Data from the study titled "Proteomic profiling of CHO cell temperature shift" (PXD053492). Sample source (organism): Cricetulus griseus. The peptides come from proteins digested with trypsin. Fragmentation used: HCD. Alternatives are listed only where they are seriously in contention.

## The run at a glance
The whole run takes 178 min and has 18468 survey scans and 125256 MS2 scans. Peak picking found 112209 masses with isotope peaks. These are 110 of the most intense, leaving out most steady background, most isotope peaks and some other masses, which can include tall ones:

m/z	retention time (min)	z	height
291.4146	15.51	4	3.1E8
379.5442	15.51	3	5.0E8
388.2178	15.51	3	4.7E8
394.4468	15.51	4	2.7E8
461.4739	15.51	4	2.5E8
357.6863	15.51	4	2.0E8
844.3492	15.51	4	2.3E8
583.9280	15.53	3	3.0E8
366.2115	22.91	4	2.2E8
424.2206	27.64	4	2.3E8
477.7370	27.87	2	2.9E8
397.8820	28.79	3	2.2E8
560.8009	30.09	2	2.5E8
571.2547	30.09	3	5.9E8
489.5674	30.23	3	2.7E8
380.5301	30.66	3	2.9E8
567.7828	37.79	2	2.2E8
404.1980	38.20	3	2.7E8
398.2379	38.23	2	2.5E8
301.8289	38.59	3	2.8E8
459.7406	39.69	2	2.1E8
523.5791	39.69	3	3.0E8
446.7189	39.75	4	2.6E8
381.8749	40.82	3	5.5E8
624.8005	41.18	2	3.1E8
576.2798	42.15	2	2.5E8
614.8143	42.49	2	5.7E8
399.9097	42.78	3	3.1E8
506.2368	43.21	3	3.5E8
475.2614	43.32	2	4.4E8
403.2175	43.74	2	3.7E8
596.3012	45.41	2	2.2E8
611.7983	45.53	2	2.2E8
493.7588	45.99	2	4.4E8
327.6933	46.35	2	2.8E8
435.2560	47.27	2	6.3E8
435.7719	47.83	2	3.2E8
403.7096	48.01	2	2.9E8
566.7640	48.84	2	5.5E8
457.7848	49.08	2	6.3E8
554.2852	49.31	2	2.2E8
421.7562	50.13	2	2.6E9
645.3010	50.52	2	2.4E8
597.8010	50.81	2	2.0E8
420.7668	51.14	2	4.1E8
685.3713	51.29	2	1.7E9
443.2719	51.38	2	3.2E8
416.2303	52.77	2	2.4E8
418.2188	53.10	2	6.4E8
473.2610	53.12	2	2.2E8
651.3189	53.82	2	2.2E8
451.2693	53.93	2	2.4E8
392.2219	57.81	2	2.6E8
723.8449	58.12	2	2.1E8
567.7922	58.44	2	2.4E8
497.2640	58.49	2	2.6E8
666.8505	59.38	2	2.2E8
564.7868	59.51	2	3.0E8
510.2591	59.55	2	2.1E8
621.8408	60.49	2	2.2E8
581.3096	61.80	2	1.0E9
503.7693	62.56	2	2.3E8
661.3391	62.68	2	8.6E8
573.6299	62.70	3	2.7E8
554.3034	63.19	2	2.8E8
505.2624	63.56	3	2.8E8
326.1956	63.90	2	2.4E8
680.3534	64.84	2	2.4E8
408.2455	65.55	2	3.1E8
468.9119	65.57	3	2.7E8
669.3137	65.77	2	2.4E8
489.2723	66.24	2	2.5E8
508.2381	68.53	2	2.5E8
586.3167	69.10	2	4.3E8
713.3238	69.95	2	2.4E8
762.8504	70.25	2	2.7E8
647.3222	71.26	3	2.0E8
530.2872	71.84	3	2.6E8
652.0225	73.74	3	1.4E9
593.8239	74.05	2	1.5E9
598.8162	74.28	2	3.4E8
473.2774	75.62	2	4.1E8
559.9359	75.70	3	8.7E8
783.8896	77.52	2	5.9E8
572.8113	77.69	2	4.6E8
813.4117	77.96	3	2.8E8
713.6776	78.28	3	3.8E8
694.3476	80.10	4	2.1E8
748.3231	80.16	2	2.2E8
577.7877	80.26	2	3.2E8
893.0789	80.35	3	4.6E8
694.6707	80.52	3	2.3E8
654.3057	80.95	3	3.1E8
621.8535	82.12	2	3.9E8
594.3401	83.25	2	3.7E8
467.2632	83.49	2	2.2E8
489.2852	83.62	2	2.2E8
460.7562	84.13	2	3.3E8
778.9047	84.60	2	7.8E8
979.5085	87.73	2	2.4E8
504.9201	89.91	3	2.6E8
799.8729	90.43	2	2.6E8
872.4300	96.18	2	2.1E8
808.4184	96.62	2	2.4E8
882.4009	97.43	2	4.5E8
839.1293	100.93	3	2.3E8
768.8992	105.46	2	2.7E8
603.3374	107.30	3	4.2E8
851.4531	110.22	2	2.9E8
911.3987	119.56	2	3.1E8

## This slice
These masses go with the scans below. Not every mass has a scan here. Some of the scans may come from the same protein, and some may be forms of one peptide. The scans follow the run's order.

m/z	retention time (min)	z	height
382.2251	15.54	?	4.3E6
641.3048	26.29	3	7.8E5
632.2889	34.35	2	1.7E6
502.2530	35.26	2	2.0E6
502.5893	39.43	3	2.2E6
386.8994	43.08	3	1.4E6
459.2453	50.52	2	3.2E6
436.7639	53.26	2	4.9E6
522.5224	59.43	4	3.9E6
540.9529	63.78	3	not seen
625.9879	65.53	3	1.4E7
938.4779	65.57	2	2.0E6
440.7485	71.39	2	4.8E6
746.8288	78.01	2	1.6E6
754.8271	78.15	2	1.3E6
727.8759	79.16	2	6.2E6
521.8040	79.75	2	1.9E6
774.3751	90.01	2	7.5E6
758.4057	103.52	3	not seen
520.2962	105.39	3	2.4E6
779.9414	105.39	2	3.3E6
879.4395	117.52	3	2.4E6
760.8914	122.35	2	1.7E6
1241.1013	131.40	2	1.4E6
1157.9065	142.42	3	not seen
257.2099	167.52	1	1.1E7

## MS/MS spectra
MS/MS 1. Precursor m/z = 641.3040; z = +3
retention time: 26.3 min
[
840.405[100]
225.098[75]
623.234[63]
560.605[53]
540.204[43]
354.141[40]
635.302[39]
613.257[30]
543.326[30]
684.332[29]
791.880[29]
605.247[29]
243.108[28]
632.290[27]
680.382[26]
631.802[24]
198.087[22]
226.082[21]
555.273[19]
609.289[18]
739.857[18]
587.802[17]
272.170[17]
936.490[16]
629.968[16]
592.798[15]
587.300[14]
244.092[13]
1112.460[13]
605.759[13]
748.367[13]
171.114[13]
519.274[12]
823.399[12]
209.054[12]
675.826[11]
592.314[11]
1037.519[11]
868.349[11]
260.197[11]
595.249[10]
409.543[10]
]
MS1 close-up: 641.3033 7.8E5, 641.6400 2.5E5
Best candidate: QNPSQSENTQQHGTLPR
Probability correct: 0.99
Ion assignments: b2-18 at 225.10, b2-17 at 226.08, b2 at 243.11, internal EN at 244.09, y2 at 272.17, y9^2 at 519.27, y5 at 543.33, y15^3 at 560.61, prec-18^3 at 635.30, y12-17^2 at 675.83, y6 at 680.38, y12^2 at 684.33, y13-17^2 at 739.86, y13^2 at 748.37, y14^2 at 791.88, y15^2 at 840.41, b8-17 at 868.35, y8 at 936.49

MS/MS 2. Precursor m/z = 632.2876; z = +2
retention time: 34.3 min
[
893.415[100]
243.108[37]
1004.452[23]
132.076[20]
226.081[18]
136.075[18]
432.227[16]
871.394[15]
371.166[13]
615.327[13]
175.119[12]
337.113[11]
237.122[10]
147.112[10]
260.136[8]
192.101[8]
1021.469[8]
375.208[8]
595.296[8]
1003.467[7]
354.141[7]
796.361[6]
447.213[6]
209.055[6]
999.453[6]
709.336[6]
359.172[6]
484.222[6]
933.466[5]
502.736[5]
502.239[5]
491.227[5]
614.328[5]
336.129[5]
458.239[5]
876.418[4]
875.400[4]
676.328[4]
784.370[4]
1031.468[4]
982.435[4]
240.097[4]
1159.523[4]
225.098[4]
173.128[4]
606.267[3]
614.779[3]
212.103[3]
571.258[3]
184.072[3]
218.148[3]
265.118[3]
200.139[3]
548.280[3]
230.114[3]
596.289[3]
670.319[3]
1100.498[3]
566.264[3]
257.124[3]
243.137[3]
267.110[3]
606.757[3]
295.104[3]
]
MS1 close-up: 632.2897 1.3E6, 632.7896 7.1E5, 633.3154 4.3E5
Best candidate: YTQSNSVCYAK
Probability correct: 0.98
Ion assignments: imm. Y at 136.08, y1 at 147.11, y2-18 at 200.14, y2 at 218.15, a2 at 237.12, b2 at 265.12, y4 at 484.22, y9-18^2 at 491.23, y5-17 at 566.26, y6 at 670.32, y7 at 784.37, y8 at 871.39, y9-17 at 982.44, y9 at 999.45, y10 at 1100.50

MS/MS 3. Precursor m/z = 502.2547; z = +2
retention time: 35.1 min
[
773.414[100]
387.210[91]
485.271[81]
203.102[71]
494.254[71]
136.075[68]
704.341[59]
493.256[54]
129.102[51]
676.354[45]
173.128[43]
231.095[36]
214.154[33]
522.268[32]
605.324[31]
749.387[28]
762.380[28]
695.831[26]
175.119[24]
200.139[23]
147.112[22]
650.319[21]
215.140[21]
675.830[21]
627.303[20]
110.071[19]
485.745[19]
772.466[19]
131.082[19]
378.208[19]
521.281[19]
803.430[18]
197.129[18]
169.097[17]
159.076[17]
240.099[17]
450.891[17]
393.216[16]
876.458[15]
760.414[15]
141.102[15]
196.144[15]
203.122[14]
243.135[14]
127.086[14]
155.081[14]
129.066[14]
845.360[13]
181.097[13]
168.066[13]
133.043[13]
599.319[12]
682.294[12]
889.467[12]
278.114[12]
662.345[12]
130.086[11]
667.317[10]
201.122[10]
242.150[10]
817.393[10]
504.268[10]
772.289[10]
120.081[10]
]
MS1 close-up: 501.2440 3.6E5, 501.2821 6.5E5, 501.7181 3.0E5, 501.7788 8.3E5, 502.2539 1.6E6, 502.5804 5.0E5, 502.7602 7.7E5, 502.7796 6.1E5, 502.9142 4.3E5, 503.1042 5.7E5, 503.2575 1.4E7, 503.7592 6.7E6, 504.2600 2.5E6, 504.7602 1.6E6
Best candidate: TEPATDLTR
Probability correct: 0.99
Ion assignments: y1 at 175.12, a2 at 203.10, b2 at 231.10, y7-18^2 at 378.21, y7^2 at 387.21, prec-18^2 at 493.26, y4 at 504.27, y5 at 605.32, y6 at 676.35, y7 at 773.41

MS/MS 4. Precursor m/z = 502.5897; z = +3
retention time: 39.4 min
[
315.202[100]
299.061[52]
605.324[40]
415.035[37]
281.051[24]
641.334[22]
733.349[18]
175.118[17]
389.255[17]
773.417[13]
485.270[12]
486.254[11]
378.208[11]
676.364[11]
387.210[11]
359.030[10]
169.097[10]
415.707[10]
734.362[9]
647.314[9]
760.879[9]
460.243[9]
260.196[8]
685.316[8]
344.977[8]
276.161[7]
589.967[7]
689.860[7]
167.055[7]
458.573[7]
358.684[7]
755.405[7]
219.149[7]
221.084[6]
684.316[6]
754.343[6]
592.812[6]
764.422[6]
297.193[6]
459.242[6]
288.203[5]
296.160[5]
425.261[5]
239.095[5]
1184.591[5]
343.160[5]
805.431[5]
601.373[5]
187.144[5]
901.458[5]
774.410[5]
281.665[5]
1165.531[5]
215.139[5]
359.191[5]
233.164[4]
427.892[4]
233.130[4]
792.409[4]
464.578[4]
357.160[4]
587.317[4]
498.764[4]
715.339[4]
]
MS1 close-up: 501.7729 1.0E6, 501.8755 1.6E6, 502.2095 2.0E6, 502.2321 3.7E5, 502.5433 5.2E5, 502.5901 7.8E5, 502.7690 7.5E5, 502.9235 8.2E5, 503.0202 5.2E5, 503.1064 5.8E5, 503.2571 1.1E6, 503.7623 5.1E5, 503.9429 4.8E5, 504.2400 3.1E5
Against scan 3, the neutral mass is about 502.25 Da heavier. Shared peaks include that scan's y1, y5, y6, y7 and y7^2. Shifted by that mass: that scan's b2 to 733.35 (b7 here).
Best candidate: GGPYKTEPATDLTR
Probability correct: 0.90
Ion assignments: y1 at 175.12, y2 at 276.16, b4-18 at 357.16, internal KTE at 359.19, y7-18^2 at 378.21, y7^2 at 387.21, y3 at 389.26, b8^2 at 415.71, y12^3 at 464.58, y5-18 at 587.32, y5 at 605.32, y6 at 676.36, b7-18 at 715.34, b7 at 733.35, y7-18 at 755.41, y7 at 773.42, b9 at 901.46

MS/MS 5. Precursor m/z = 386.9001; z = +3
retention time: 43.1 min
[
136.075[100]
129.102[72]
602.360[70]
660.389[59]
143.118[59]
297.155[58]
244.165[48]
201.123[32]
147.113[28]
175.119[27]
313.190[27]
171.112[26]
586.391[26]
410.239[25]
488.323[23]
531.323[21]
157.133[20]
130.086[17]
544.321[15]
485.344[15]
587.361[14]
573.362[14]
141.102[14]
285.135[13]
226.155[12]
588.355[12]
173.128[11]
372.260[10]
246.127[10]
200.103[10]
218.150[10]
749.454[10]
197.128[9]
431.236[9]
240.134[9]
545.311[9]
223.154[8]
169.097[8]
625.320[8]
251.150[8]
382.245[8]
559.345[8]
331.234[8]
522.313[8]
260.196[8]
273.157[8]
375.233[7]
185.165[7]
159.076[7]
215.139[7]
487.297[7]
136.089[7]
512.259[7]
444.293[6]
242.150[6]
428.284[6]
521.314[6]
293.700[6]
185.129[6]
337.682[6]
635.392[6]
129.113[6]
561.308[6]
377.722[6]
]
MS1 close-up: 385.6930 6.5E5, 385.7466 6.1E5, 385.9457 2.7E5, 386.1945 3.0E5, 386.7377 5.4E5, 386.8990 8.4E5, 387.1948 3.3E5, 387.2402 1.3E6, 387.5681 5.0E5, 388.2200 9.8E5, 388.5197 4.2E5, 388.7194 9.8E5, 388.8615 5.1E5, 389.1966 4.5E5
Best candidate: PAQLYTLKPK
Probability correct: 0.99
Ion assignments: y1-18 at 129.10, y1-17 at 130.09, imm. Y at 136.08, a2 at 141.10, y1 at 147.11, b2 at 169.10, y2-18 at 226.16, y2 at 244.17, y5^2 at 293.70, b3 at 297.16, y3 at 372.26, y6^2 at 375.23, a4 at 382.25, b4 at 410.24, y4 at 485.34, y9-18^2 at 522.31, y9^2 at 531.32, y5 at 586.39, y6 at 749.45

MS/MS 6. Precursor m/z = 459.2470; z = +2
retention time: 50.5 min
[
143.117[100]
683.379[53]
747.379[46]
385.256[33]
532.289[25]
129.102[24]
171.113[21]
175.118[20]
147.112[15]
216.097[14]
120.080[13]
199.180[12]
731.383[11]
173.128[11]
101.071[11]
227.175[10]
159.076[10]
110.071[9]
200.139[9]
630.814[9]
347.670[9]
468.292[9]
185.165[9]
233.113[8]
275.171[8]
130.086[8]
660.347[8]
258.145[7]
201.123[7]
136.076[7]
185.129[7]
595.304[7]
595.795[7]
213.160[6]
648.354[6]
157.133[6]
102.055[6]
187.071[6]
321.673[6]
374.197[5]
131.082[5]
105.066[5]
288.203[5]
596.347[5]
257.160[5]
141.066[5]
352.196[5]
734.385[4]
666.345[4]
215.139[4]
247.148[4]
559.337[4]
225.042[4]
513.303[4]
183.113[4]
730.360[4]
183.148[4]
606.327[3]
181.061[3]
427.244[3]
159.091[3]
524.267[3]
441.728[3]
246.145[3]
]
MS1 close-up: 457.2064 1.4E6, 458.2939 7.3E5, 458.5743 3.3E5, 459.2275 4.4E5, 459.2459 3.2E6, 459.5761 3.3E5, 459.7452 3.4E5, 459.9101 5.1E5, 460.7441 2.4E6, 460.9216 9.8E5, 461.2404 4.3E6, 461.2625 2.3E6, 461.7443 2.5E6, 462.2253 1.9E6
Best candidate: GISQM(ox)PLR
Probability correct: 0.99
Ion assignments: imm. Q at 101.07, a2 at 143.12, b2 at 171.11, y1 at 175.12, b3 at 258.15, y2 at 288.20, y6^2 at 374.20, y3 at 385.26, prec-64^2 at 427.24, y4-64 at 468.29, y4 at 532.29, y5-64 at 596.35, y5 at 660.35, y6-64 at 683.38, y6-17 at 730.36, y6 at 747.38

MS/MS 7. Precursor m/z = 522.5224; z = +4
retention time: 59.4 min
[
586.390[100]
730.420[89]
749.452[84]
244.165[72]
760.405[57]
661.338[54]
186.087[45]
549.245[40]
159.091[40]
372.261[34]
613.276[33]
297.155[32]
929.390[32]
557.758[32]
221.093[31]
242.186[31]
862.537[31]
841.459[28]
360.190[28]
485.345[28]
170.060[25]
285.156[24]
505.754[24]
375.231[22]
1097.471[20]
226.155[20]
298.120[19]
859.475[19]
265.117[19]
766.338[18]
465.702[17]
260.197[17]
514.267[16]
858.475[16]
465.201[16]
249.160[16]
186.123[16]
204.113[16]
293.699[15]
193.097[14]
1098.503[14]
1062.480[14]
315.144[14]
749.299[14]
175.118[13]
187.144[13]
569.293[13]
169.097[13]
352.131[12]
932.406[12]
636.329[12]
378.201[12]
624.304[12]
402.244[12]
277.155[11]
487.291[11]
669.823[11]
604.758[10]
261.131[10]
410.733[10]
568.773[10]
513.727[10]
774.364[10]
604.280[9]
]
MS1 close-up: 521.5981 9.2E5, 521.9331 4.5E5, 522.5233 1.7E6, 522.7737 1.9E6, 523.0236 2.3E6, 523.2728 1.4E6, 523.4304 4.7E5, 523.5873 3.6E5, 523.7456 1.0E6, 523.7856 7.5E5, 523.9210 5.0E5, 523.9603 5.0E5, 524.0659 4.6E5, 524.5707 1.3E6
Relative to scan 5, the neutral mass is about 928.38 Da heavier. The peaks in common include that scan's y2, y3, y4, y5, y5^2, y6 and y6^2. Moved by the same mass: scan 5's b2 to 1097.47 (b10 here).
Best candidate: YGMNPHQTPAQLYTLKPK
Probability correct: 0.99
Ion assignments: internal PA at 169.10, a2 at 193.10, b2 at 221.09, y2-18 at 226.16, internal LK at 242.19, y2 at 244.17, internal LY-28 at 249.16, internal YT at 265.12, internal LY at 277.16, y5^2 at 293.70, internal PAQ at 297.16, b3 at 352.13, internal LYT-18 at 360.19, y3 at 372.26, y6^2 at 375.23, internal LYT at 378.20, b8^2 at 465.20, b8^2 M+1 at 465.70, y4 at 485.35, y8-17^2 at 487.29, b9^2 at 513.73, b10^2 at 549.25, y5 at 586.39, b11-17^2 at 604.76, b11^2 at 613.28, b12^2 at 669.82, y6 at 749.45, y15-18^2 at 859.48, y7 at 862.54, b8 at 929.39, b10 at 1097.47

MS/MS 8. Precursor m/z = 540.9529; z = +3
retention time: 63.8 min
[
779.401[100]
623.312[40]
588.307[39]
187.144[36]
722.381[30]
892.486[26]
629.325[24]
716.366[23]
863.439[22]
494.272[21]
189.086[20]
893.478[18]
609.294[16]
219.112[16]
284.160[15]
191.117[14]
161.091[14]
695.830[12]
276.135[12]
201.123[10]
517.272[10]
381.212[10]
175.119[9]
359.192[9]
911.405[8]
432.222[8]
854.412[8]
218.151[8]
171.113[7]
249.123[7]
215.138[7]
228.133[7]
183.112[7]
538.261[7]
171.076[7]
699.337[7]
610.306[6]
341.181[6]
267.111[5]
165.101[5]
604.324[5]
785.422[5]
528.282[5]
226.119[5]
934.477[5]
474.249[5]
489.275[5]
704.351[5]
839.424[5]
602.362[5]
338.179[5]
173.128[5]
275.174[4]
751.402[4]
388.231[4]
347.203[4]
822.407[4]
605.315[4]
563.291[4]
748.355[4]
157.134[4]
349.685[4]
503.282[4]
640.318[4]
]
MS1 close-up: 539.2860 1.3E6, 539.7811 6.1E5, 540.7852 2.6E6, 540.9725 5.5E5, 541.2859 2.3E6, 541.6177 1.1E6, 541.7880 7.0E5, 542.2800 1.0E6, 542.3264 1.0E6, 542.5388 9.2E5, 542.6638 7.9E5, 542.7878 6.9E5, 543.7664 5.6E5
Best candidate: TVHEAALNGVTFYAK
Probability correct: 0.90
Ion assignments: a2 at 173.13, b2-18 at 183.11, b2 at 201.12, y2 at 218.15, b3 at 338.18, y3 at 381.21, y4 at 528.28, b5 at 538.26, b6 at 609.29, y5 at 629.33, b7 at 722.38, y14-18^2 at 751.40, y7 at 785.42
Likely interfering peptide: FAFQAEVNR (2+, m/z 541.27): y1 at 175.12, b2 at 219.11, y3 at 388.23, y4 at 517.27, y5 at 588.31, y6 at 716.37, y7 at 863.44, y8 at 934.48

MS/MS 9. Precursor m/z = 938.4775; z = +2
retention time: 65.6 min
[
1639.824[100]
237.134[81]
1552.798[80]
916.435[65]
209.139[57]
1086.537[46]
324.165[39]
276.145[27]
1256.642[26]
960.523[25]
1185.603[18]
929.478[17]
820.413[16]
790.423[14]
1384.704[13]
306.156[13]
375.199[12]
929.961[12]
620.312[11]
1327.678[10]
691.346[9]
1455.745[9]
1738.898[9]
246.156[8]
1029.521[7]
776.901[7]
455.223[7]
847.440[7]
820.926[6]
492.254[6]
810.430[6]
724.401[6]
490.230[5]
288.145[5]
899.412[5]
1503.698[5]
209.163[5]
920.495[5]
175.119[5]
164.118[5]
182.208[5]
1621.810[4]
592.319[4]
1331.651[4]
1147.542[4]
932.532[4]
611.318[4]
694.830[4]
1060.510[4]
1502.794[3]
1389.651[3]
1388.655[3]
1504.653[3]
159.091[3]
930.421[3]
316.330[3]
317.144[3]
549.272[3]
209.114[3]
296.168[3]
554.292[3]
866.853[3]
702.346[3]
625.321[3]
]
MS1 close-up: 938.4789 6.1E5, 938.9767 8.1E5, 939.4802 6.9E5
Best candidate: HVSPAGAAVGIPLSEDEAR
Probability correct: 0.99
Ion assignments: y1 at 175.12, a2 at 209.14, b2 at 237.13, y2 at 246.16, a3 at 296.17, b3-18 at 306.16, b3 at 324.17, y3 at 375.20, y4 at 490.23, b5 at 492.25, b6 at 549.27, a7 at 592.32, b7 at 620.31, b8 at 691.35, y16^2 at 776.90, b9 at 790.42, y17^2 at 820.41, b10 at 847.44, y8-17 at 899.41, y8 at 916.44, prec-18^2 at 929.48, prec-17^2 at 929.96, a11 at 932.53, b11 at 960.52, y9 at 1029.52, y10 at 1086.54, y11 at 1185.60, y12 at 1256.64, y13 at 1327.68, y14 at 1384.70, y15 at 1455.75, y16 at 1552.80, y17-18 at 1621.81, y17 at 1639.82, y18 at 1738.90

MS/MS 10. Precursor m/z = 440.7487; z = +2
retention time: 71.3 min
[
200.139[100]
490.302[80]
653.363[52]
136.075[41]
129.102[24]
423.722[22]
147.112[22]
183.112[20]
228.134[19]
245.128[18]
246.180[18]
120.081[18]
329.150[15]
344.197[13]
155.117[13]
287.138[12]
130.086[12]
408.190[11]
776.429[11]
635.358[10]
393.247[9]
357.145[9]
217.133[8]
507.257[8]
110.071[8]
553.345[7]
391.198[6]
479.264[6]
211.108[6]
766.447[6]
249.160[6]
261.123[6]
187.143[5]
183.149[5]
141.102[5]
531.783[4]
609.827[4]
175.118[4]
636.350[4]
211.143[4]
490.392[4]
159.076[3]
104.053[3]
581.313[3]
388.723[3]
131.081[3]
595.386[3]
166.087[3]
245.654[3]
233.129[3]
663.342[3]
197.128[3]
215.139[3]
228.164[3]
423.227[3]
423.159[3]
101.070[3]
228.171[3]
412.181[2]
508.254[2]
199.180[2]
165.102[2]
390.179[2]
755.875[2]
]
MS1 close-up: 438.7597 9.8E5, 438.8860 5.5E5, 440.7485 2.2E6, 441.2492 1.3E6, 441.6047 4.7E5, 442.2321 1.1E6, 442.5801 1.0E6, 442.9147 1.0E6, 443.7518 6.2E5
Best candidate: NLYPFVK
Probability correct: 0.99
Ion assignments: imm. F at 120.08, y1-18 at 129.10, y1-17 at 130.09, imm. Y at 136.08, y1 at 147.11, a2 at 200.14, b2-17 at 211.11, internal PF-28 at 217.13, b2 at 228.13, y2-18 at 228.17, internal YP-28 at 233.13, internal PF at 245.13, y4^2 at 245.65, y2 at 246.18, internal YP at 261.12, internal PFV at 344.20, b3 at 391.20, y3 at 393.25, internal YPF at 408.19, y4 at 490.30, internal YPFV at 507.26, y5 at 653.36, y6 at 766.45

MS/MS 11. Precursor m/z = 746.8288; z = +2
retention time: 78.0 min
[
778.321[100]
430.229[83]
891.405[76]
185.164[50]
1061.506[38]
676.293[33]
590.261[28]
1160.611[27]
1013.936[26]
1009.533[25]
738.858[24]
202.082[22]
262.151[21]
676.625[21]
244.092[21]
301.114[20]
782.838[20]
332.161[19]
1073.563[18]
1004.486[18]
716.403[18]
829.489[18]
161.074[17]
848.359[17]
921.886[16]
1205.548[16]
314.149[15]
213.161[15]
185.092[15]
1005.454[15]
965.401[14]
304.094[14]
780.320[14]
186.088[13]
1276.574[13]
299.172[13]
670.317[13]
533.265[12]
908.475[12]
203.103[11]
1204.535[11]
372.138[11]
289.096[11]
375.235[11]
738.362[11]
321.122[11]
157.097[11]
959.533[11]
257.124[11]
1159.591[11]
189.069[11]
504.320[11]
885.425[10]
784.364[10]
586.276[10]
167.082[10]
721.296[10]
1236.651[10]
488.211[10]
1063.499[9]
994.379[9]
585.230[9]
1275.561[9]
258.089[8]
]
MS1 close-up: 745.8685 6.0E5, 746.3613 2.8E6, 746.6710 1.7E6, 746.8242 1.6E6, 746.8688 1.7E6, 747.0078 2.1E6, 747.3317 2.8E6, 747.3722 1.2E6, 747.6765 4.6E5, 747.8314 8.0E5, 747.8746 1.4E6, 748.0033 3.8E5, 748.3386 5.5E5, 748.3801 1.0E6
Best candidate: GMDQGLLGMC(cam)PGEK
Probability correct: 0.99
Ion assignments: a2 at 161.07, b2 at 189.07, internal QGL at 299.17, internal DQG at 301.11, b3 at 304.09, y4 at 430.23, b6-17 at 585.23, y11-18^2 at 586.28, y5 at 590.26, y6 at 721.30, y7 at 778.32, y8 at 891.41, y9 at 1004.49, y10 at 1061.51
Likely interfering peptide: SGGMSNELNNIISR (2+, m/z 746.36): b3 at 202.08, y2 at 262.15, y3 at 375.24, y6 at 716.40, y7 at 829.49

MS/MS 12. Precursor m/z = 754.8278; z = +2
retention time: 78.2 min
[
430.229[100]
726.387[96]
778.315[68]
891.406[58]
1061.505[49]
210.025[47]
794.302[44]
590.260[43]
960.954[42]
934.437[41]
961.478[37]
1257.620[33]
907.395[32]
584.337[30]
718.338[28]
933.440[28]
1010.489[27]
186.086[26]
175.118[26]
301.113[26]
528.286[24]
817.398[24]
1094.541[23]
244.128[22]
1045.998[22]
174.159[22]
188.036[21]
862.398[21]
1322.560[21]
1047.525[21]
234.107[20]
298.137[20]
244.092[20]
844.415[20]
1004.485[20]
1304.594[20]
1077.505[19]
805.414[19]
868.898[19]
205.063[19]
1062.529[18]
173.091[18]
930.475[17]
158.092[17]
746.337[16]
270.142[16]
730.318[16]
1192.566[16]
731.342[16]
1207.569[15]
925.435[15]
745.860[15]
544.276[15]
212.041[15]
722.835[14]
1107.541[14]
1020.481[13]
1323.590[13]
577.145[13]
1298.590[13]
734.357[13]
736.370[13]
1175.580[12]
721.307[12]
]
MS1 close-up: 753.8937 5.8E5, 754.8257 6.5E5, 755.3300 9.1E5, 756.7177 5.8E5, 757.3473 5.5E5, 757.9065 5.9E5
Against scan 11, this peptide measures about 16.00 Da heavier. Shared peaks include scan 11's y4, y5, y6, y7, y8, y9 and y10. Shifted by that mass: scan 11's b2 to 205.06.
Best candidate: GM(ox)DQGLLGMC(cam)PGEK
Probability correct: 0.99
Ion assignments: b2 at 205.06, internal DQG at 301.11, y4 at 430.23, y5 at 590.26, y6 at 721.31, b7 at 731.34, y7 at 778.32, y8 at 891.41, y9 at 1004.49, y10 at 1061.51, y12 at 1304.59

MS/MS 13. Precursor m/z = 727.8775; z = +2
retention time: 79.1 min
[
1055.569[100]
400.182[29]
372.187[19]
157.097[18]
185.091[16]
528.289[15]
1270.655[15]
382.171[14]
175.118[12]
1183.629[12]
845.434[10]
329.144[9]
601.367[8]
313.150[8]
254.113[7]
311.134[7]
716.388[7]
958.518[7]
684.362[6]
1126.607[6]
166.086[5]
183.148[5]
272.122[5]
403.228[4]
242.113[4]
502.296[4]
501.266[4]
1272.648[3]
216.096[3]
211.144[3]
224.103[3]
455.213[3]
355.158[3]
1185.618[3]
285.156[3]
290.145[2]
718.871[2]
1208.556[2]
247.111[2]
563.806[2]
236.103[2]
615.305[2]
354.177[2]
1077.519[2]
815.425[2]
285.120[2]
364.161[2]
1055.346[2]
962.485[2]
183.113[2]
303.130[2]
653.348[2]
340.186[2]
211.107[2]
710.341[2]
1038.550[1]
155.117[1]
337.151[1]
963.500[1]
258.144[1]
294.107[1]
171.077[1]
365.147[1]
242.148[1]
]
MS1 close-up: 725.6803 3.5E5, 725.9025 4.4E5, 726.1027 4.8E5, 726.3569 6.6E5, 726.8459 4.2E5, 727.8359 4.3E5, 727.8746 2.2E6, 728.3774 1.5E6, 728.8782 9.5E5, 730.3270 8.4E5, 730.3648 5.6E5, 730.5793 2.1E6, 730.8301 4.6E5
Best candidate: SPSGAPLEDVVIDR
Probability correct: 0.99
Ion assignments: a2 at 157.10, y1 at 175.12, internal PL-28 at 183.15, b2 at 185.09, internal PL at 211.14, internal SGA at 216.10, internal PSG-18 at 224.10, internal PSG at 242.11, b3-18 at 254.11, b3 at 272.12, y2 at 290.15, b4-18 at 311.13, internal PSGA at 313.15, b4 at 329.14, internal PLE at 340.19, a5 at 372.19, b5-18 at 382.17, b5 at 400.18, y3 at 403.23, internal PLED at 455.21, y4 at 502.30, y9^2 at 528.29, y10^2 at 563.81, y5 at 601.37, internal PLEDVV at 653.35, y13^2 at 684.36, y6 at 716.39, prec-18^2 at 718.87, y7 at 845.43, y8 at 958.52, y9-17 at 1038.55, y9 at 1055.57, y10 at 1126.61, y11 at 1183.63, y12 at 1270.66

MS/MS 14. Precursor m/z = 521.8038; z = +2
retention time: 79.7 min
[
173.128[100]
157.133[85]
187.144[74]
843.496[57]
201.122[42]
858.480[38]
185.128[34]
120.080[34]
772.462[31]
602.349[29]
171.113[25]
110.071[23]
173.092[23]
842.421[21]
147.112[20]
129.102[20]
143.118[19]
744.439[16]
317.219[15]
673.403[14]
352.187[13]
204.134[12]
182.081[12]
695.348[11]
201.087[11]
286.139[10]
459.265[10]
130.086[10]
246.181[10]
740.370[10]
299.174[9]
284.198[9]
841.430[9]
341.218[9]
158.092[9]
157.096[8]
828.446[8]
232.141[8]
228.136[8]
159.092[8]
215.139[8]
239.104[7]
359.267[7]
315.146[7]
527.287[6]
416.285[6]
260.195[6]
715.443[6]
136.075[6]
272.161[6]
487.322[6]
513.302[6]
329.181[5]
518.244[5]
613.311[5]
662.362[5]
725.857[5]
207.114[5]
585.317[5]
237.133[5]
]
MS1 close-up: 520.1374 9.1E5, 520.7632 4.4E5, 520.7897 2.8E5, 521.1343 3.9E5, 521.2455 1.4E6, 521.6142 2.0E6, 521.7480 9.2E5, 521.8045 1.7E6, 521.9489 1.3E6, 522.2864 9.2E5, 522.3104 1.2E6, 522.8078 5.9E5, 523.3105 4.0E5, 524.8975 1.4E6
Best candidate: ALNAWQLVK
Probability correct: 0.99
Ion assignments: y1-18 at 129.10, y1-17 at 130.09, y1 at 147.11, a2 at 157.13, imm. W at 159.09, b2 at 185.13, y2 at 246.18, b3 at 299.17, internal QLV at 341.22, y3 at 359.27, y4 at 487.32, y5 at 673.40, y6 at 744.44, y7 at 858.48

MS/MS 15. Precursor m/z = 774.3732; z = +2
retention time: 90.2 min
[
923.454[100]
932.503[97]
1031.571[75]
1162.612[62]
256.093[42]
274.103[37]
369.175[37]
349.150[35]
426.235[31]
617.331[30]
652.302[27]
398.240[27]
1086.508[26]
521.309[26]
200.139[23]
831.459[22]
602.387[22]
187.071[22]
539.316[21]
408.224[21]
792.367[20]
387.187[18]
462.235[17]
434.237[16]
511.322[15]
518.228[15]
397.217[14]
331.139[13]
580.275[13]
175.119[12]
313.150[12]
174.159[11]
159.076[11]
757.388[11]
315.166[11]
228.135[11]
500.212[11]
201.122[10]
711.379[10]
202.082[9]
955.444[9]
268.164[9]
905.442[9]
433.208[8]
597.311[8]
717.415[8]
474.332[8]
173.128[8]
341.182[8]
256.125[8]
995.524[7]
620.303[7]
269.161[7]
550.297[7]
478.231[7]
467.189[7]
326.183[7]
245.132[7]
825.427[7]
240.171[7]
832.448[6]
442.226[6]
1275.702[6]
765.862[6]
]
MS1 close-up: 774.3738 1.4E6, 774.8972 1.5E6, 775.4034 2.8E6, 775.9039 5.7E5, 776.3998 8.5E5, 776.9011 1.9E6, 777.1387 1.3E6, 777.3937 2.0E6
Best candidate: FSNLYPDNSLAGHL
Probability correct: 0.99
Ion assignments: y2 at 269.16, internal SNL at 315.17, y3 at 326.18, b3-18 at 331.14, b3 at 349.15, y4 at 397.22, a4 at 434.24, b4 at 462.24, internal SNLY at 478.23, y7 at 711.38, prec-17^2 at 765.86, y9-18 at 905.44, y9 at 923.45, y10 at 1086.51
Likely interfering peptide: DASLMVTNDGATILK (2+, m/z 774.90): b2 at 187.07, b3 at 274.10, b4 at 387.19, b5 at 518.23, y6 at 602.39, y7 at 717.42, y8 at 831.46, y9 at 932.50, y10 at 1031.57, y11 at 1162.61, y12 at 1275.70

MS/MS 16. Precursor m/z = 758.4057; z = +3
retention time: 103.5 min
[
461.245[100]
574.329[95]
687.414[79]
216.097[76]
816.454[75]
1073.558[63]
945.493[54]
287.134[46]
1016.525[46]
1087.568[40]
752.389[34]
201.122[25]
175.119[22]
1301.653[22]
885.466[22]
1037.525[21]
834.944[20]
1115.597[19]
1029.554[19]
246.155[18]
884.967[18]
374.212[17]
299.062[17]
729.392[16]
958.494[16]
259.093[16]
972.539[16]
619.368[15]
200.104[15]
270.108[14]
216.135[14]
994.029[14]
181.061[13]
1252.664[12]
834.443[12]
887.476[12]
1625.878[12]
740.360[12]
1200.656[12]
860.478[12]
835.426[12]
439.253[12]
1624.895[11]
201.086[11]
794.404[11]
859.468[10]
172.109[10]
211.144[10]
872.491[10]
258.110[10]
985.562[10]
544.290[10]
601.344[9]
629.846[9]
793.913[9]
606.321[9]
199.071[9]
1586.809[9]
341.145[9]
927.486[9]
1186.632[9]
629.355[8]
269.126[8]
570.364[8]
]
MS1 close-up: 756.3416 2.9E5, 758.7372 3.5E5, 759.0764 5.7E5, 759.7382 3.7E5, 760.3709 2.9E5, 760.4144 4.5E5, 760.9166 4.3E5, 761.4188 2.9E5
Best candidate: SQAFSKPILDLGAEELISQAR
Probability correct: 0.99
Ion assignments: internal QA-28 at 172.11, y1 at 175.12, b2-17 at 199.07, internal QA at 200.10, internal AE at 201.09, internal IS at 201.12, internal PI at 211.14, b2 at 216.10, internal SK at 216.14, y2 at 246.16, internal GAE at 258.11, internal EE at 259.09, b3-18 at 269.13, b3-17 at 270.11, b3 at 287.13, y3 at 374.21, internal PILD at 439.25, y4 at 461.25, b10^2 at 544.29, y5 at 574.33, b12^2 at 629.36, y6 at 687.41, b14^2 at 729.39, b15^2 at 793.91, y7 at 816.45, b8 at 859.47, y8-18 at 927.49, y8 at 945.49, b9 at 972.54, y18^2 at 994.03, y9 at 1016.53, y19^2 at 1029.55, y10 at 1073.56, b10 at 1087.57, y11 at 1186.63, b11 at 1200.66, y12 at 1301.65, b15 at 1586.81, y15 at 1624.90

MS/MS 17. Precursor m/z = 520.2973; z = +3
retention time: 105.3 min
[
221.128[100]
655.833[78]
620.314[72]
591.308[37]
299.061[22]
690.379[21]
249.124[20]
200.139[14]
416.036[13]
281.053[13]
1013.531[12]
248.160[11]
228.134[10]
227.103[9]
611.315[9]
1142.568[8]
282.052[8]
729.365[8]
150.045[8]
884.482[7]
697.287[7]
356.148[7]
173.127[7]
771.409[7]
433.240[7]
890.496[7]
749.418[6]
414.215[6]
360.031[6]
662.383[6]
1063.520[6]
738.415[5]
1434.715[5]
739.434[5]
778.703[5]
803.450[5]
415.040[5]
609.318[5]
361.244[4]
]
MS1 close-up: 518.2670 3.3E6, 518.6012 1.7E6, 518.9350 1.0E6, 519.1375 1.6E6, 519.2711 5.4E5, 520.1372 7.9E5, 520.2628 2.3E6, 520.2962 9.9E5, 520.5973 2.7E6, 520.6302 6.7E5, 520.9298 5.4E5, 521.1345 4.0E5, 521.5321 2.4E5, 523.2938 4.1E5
Best candidate: NLASLGLSLVASGGTAK
Probability correct: 0.90
Ion assignments: a2 at 200.14, b2 at 228.13, y5 at 433.24, y7 at 591.31, y8 at 690.38, b8-18 at 738.42, y10 at 890.50

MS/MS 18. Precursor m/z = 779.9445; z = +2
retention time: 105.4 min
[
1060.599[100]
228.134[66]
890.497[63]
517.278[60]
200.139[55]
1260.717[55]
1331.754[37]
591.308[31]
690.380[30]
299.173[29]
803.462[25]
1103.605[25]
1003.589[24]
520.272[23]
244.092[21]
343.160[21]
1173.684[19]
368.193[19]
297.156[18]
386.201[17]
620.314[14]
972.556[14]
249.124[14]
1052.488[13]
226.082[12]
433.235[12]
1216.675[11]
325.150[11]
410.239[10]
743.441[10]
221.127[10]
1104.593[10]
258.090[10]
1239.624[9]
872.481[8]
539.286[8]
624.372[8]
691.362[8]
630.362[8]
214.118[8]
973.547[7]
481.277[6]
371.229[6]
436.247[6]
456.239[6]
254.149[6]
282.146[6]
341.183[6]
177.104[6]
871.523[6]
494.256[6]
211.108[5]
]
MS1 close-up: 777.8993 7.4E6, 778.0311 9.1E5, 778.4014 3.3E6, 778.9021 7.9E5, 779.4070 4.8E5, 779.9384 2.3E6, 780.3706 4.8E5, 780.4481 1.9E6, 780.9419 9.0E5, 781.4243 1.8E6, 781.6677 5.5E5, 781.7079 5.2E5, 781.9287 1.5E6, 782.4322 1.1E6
Same neutral mass as scan 17, at another charge and at about the same time. The peaks in common include that scan's b2, y5, y7, y8 and y10.
Best candidate: NLASLGLSLVASGGTAK
Probability correct: 0.99
Ion assignments: a2 at 200.14, b2-17 at 211.11, b2 at 228.13, b3-17 at 282.15, b3 at 299.17, b4-18 at 368.19, internal SLGL at 371.23, b4 at 386.20, y5 at 433.24, b5-18 at 481.28, y6 at 520.27, b6-17 at 539.29, y7 at 591.31, y8 at 690.38, y9 at 803.46, y10-18 at 872.48, y10 at 890.50, y11 at 1003.59, y12 at 1060.60, y13 at 1173.68, y14 at 1260.72, y15 at 1331.75
Likely interfering peptide: ENVIMTQILPC(cam)IK (2+, m/z 779.91): b2 at 244.09, b3 at 343.16, y4 at 517.28, y5 at 630.36, y8 at 972.56, y10 at 1216.68

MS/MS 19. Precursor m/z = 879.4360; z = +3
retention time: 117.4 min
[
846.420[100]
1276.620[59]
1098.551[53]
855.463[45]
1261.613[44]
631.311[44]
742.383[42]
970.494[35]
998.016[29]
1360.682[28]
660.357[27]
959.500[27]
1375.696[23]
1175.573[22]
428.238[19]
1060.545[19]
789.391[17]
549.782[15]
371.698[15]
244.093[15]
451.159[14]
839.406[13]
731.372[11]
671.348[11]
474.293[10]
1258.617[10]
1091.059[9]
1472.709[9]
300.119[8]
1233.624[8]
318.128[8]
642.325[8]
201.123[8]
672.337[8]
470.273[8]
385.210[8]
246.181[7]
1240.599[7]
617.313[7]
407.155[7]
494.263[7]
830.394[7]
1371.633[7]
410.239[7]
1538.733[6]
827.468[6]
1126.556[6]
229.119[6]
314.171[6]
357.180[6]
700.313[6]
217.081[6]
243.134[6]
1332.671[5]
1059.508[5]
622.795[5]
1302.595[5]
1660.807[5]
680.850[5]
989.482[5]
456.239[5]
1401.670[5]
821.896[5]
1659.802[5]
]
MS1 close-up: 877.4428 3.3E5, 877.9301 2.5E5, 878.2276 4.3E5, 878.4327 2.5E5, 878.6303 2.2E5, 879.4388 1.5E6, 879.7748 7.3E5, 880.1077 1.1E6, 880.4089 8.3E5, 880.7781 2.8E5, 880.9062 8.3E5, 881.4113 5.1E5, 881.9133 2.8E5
Best candidate: RAEISNAIDQYVTDTIGEGEDLVK
Probability correct: 0.99
Ion assignments: internal IS at 201.12, internal TD at 217.08, internal ID at 229.12, internal EI at 243.13, internal DQ at 244.09, y2 at 246.18, internal TDT-18 at 300.12, internal AEI at 314.17, internal TDT at 318.13, b7^2 at 371.70, internal DQY at 407.16, b8^2 at 428.24, b4 at 470.27, y4 at 474.29, b10^2 at 549.78, b11-17^2 at 622.80, b11^2 at 631.31, y6 at 660.36, b6 at 671.35, b12-17^2 at 672.34, b12^2 at 680.85, b13^2 at 731.37, b7 at 742.38, y7 at 789.39, a8 at 827.47, b15-18^2 at 830.39, b15^2 at 839.41, y8 at 846.42, b8 at 855.46, y9 at 959.50, b9 at 970.49, y10 at 1060.55, b10 at 1098.55, y11 at 1175.57, a11 at 1233.62, y23^2 at 1240.60, y12-18 at 1258.62, b11 at 1261.61, y12 at 1276.62, b12 at 1360.68, y13 at 1375.70, y14 at 1538.73, b15-18 at 1659.80, b15-17 at 1660.81

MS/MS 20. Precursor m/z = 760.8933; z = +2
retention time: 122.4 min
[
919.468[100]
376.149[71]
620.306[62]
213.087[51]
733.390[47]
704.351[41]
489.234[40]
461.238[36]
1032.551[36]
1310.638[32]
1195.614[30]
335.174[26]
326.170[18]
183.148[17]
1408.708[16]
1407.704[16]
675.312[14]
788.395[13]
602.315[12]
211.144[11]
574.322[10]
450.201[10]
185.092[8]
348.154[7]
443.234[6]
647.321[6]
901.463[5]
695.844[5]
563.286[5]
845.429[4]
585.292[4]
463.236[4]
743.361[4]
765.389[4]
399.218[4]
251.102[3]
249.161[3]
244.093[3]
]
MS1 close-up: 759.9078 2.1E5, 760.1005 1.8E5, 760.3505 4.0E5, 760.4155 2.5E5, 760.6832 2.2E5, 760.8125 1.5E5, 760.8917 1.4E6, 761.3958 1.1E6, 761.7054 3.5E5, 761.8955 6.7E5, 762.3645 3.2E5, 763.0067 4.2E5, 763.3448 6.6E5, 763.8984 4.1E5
Best candidate: IPDYIWLGLDGMK
Probability correct: 0.99
Ion assignments: a2 at 183.15, internal PD-28 at 185.09, b2 at 211.14, internal PD at 213.09, b3 at 326.17, y3 at 335.17, internal PDY at 376.15, y4 at 450.20, a4 at 461.24, internal YIW at 463.24, b4 at 489.23, y5 at 563.29, a5 at 574.32, b5 at 602.32, y6 at 620.31, internal PDYIW at 675.31, y12-17^2 at 695.84, y12^2 at 704.35, y7 at 733.39, b6 at 788.40, y8-18 at 901.46, y8 at 919.47, y9 at 1032.55, y10 at 1195.61, y11 at 1310.64, y12 at 1407.70, y12 M+1 at 1408.71

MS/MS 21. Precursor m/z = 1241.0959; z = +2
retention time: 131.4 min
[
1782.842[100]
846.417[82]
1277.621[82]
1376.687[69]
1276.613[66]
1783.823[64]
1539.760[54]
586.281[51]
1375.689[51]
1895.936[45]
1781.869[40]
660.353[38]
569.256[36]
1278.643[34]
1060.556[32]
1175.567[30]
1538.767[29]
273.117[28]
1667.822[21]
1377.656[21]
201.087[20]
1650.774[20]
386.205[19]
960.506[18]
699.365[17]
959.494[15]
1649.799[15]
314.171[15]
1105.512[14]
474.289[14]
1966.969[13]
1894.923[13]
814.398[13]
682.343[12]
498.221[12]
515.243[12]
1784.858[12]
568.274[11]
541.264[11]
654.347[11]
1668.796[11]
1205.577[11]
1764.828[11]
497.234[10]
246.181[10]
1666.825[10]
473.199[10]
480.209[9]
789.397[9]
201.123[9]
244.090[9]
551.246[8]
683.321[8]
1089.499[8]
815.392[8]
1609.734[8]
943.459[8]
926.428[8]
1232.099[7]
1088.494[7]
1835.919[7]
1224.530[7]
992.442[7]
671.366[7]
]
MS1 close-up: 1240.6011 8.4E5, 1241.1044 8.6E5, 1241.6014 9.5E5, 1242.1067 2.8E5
Best candidate: AEISNAIDQYVTDTIGEGEDLVK selected as M+1
Probability correct: 0.40
Other possibilities: AEISNAIDQ(deam)YVTDTIGEGEDLVK (0.15)
Ion assignments (best match): b2 at 201.09, internal IS at 201.12, internal DQ at 244.09, y2 at 246.18, internal SNA at 273.12, b3 at 314.17, internal ISNA at 386.21, y4 at 474.29, b5-18 at 497.23, b5-17 at 498.22, b5 at 515.24, b6-18 at 568.27, b6-17 at 569.26, b6 at 586.28, y6 at 660.35, a7 at 671.37, b7-17 at 682.34, b7 at 699.37, y7 at 789.40, b8 at 814.40, y8 at 846.42, y9 at 959.49, y10 at 1060.56, b10-17 at 1088.49, b10-17 M+1 at 1089.50, b10 at 1105.51, y11 at 1175.57, prec-17^2 at 1232.10, y12 at 1276.61, y12 M+1 at 1277.62, y13 at 1375.69, y13 M+1 at 1376.69, y14 at 1538.77, y14 M+1 at 1539.76, y15-17 at 1649.80, y15 at 1666.83, y15 M+1 at 1667.82, y16-17 at 1764.83, y16 at 1781.87, y17 at 1894.92, y17 M+1 at 1895.94

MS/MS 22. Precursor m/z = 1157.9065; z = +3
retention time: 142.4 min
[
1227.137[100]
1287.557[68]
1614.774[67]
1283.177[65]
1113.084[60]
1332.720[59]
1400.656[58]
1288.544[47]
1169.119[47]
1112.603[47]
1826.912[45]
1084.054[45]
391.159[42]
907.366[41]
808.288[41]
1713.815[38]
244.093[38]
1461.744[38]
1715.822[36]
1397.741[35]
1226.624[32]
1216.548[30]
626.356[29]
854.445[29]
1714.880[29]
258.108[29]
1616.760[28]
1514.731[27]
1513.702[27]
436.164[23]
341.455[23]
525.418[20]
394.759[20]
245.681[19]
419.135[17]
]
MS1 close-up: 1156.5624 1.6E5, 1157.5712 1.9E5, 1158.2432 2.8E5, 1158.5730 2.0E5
Best candidate: NEFC(cam)QEVIDLGGLGILVTLLADC(cam)SDHQDLVK
Probability correct: 0.99
Ion assignments: b2 at 244.09, internal QE at 258.11, b3 at 391.16, internal FC(cam)Q at 436.16, b6 at 808.29, y7 at 854.45, b7 at 907.37, y20^2 at 1084.05, y21^2 at 1112.60, y22^2 at 1169.12, y10 at 1216.55, y23^2 at 1226.62, y24^2 at 1283.18, y11 at 1287.56, b11-17 at 1288.54, y25^2 at 1332.72, y12 at 1400.66, y13 at 1513.70, y14 at 1614.77, y15 at 1713.82, y16 at 1826.91

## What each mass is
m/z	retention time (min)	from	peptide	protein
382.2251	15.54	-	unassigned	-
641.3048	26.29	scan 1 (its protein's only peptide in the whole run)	QNPSQSENTQQHGTLPR	Arhgap17 (rests on one peptide)
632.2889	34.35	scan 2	YTQSNSVCYAK	Atic
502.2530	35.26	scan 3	TEPATDLTR	Lss
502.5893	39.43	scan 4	GGPYKTEPATDLTR	Lss
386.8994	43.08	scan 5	PAQLYTLKPK	Atic
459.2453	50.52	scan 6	GISQM(ox)PLR	Atic
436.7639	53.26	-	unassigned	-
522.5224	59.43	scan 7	YGMNPHQTPAQLYTLKPK	Atic
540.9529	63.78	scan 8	TVHEAALNGVTFYAK	Lss
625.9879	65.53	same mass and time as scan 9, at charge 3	HVSPAGAAVGIPLSEDEAR	Atic
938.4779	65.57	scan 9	HVSPAGAAVGIPLSEDEAR	Atic
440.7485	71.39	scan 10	NLYPFVK	Atic
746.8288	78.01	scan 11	GMDQGLLGMC(cam)PGEK	Fkbp10
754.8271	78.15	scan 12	GM(ox)DQGLLGMC(cam)PGEK	Fkbp10
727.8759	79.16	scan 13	SPSGAPLEDVVIDR	Fkbp10
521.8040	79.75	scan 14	ALNAWQLVK	Atic
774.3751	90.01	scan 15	FSNLYPDNSLAGHL	Lss
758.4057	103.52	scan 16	SQAFSKPILDLGAEELISQAR	Armc6
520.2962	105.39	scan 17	NLASLGLSLVASGGTAK	Atic
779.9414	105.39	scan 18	NLASLGLSLVASGGTAK	Atic
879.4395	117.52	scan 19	RAEISNAIDQYVTDTIGEGEDLVK	Atic
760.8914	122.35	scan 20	IPDYIWLGLDGMK	Lss
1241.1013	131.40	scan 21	AEISNAIDQYVTDTIGEGEDLVK selected as M+1 (only a guess)	Atic, if the peptide is right
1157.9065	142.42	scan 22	NEFC(cam)QEVIDLGGLGILVTLLADC(cam)SDHQDLVK	Armc6
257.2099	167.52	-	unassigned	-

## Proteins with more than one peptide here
- Scans 2, 5, 6, 7, 9, 10, 14, 17, 18 and 19: 9 peptides of Bifunctional purine biosynthesis protein ATIC (Atic, G3I1V4). These scans cover residues 23-39, 102-108, 200-225, 243-251, 267-285, 427-437 and 484-507 of its 592 residues. Scan 21 may belong here too.
- Scans 3, 4, 8, 15 and 20: 5 peptides of Terpene cyclase/mutase family member (Lss, G3H8Y0). These scans cover residues 12-25, 74-88, 367-379 and 721-734 of its 734 residues.
- Scans 11, 12 and 13: 2 peptides of peptidylprolyl isomerase (Fkbp10, G3HLV1). These scans cover residues 34-47 and 212-225 of its 581 residues.
- Scans 16 and 22: 2 peptides of Armadillo repeat-containing protein 6 (Armc6, A0A9J7J5U2). These scans cover residues 287-317 and 417-437 of its 473 residues.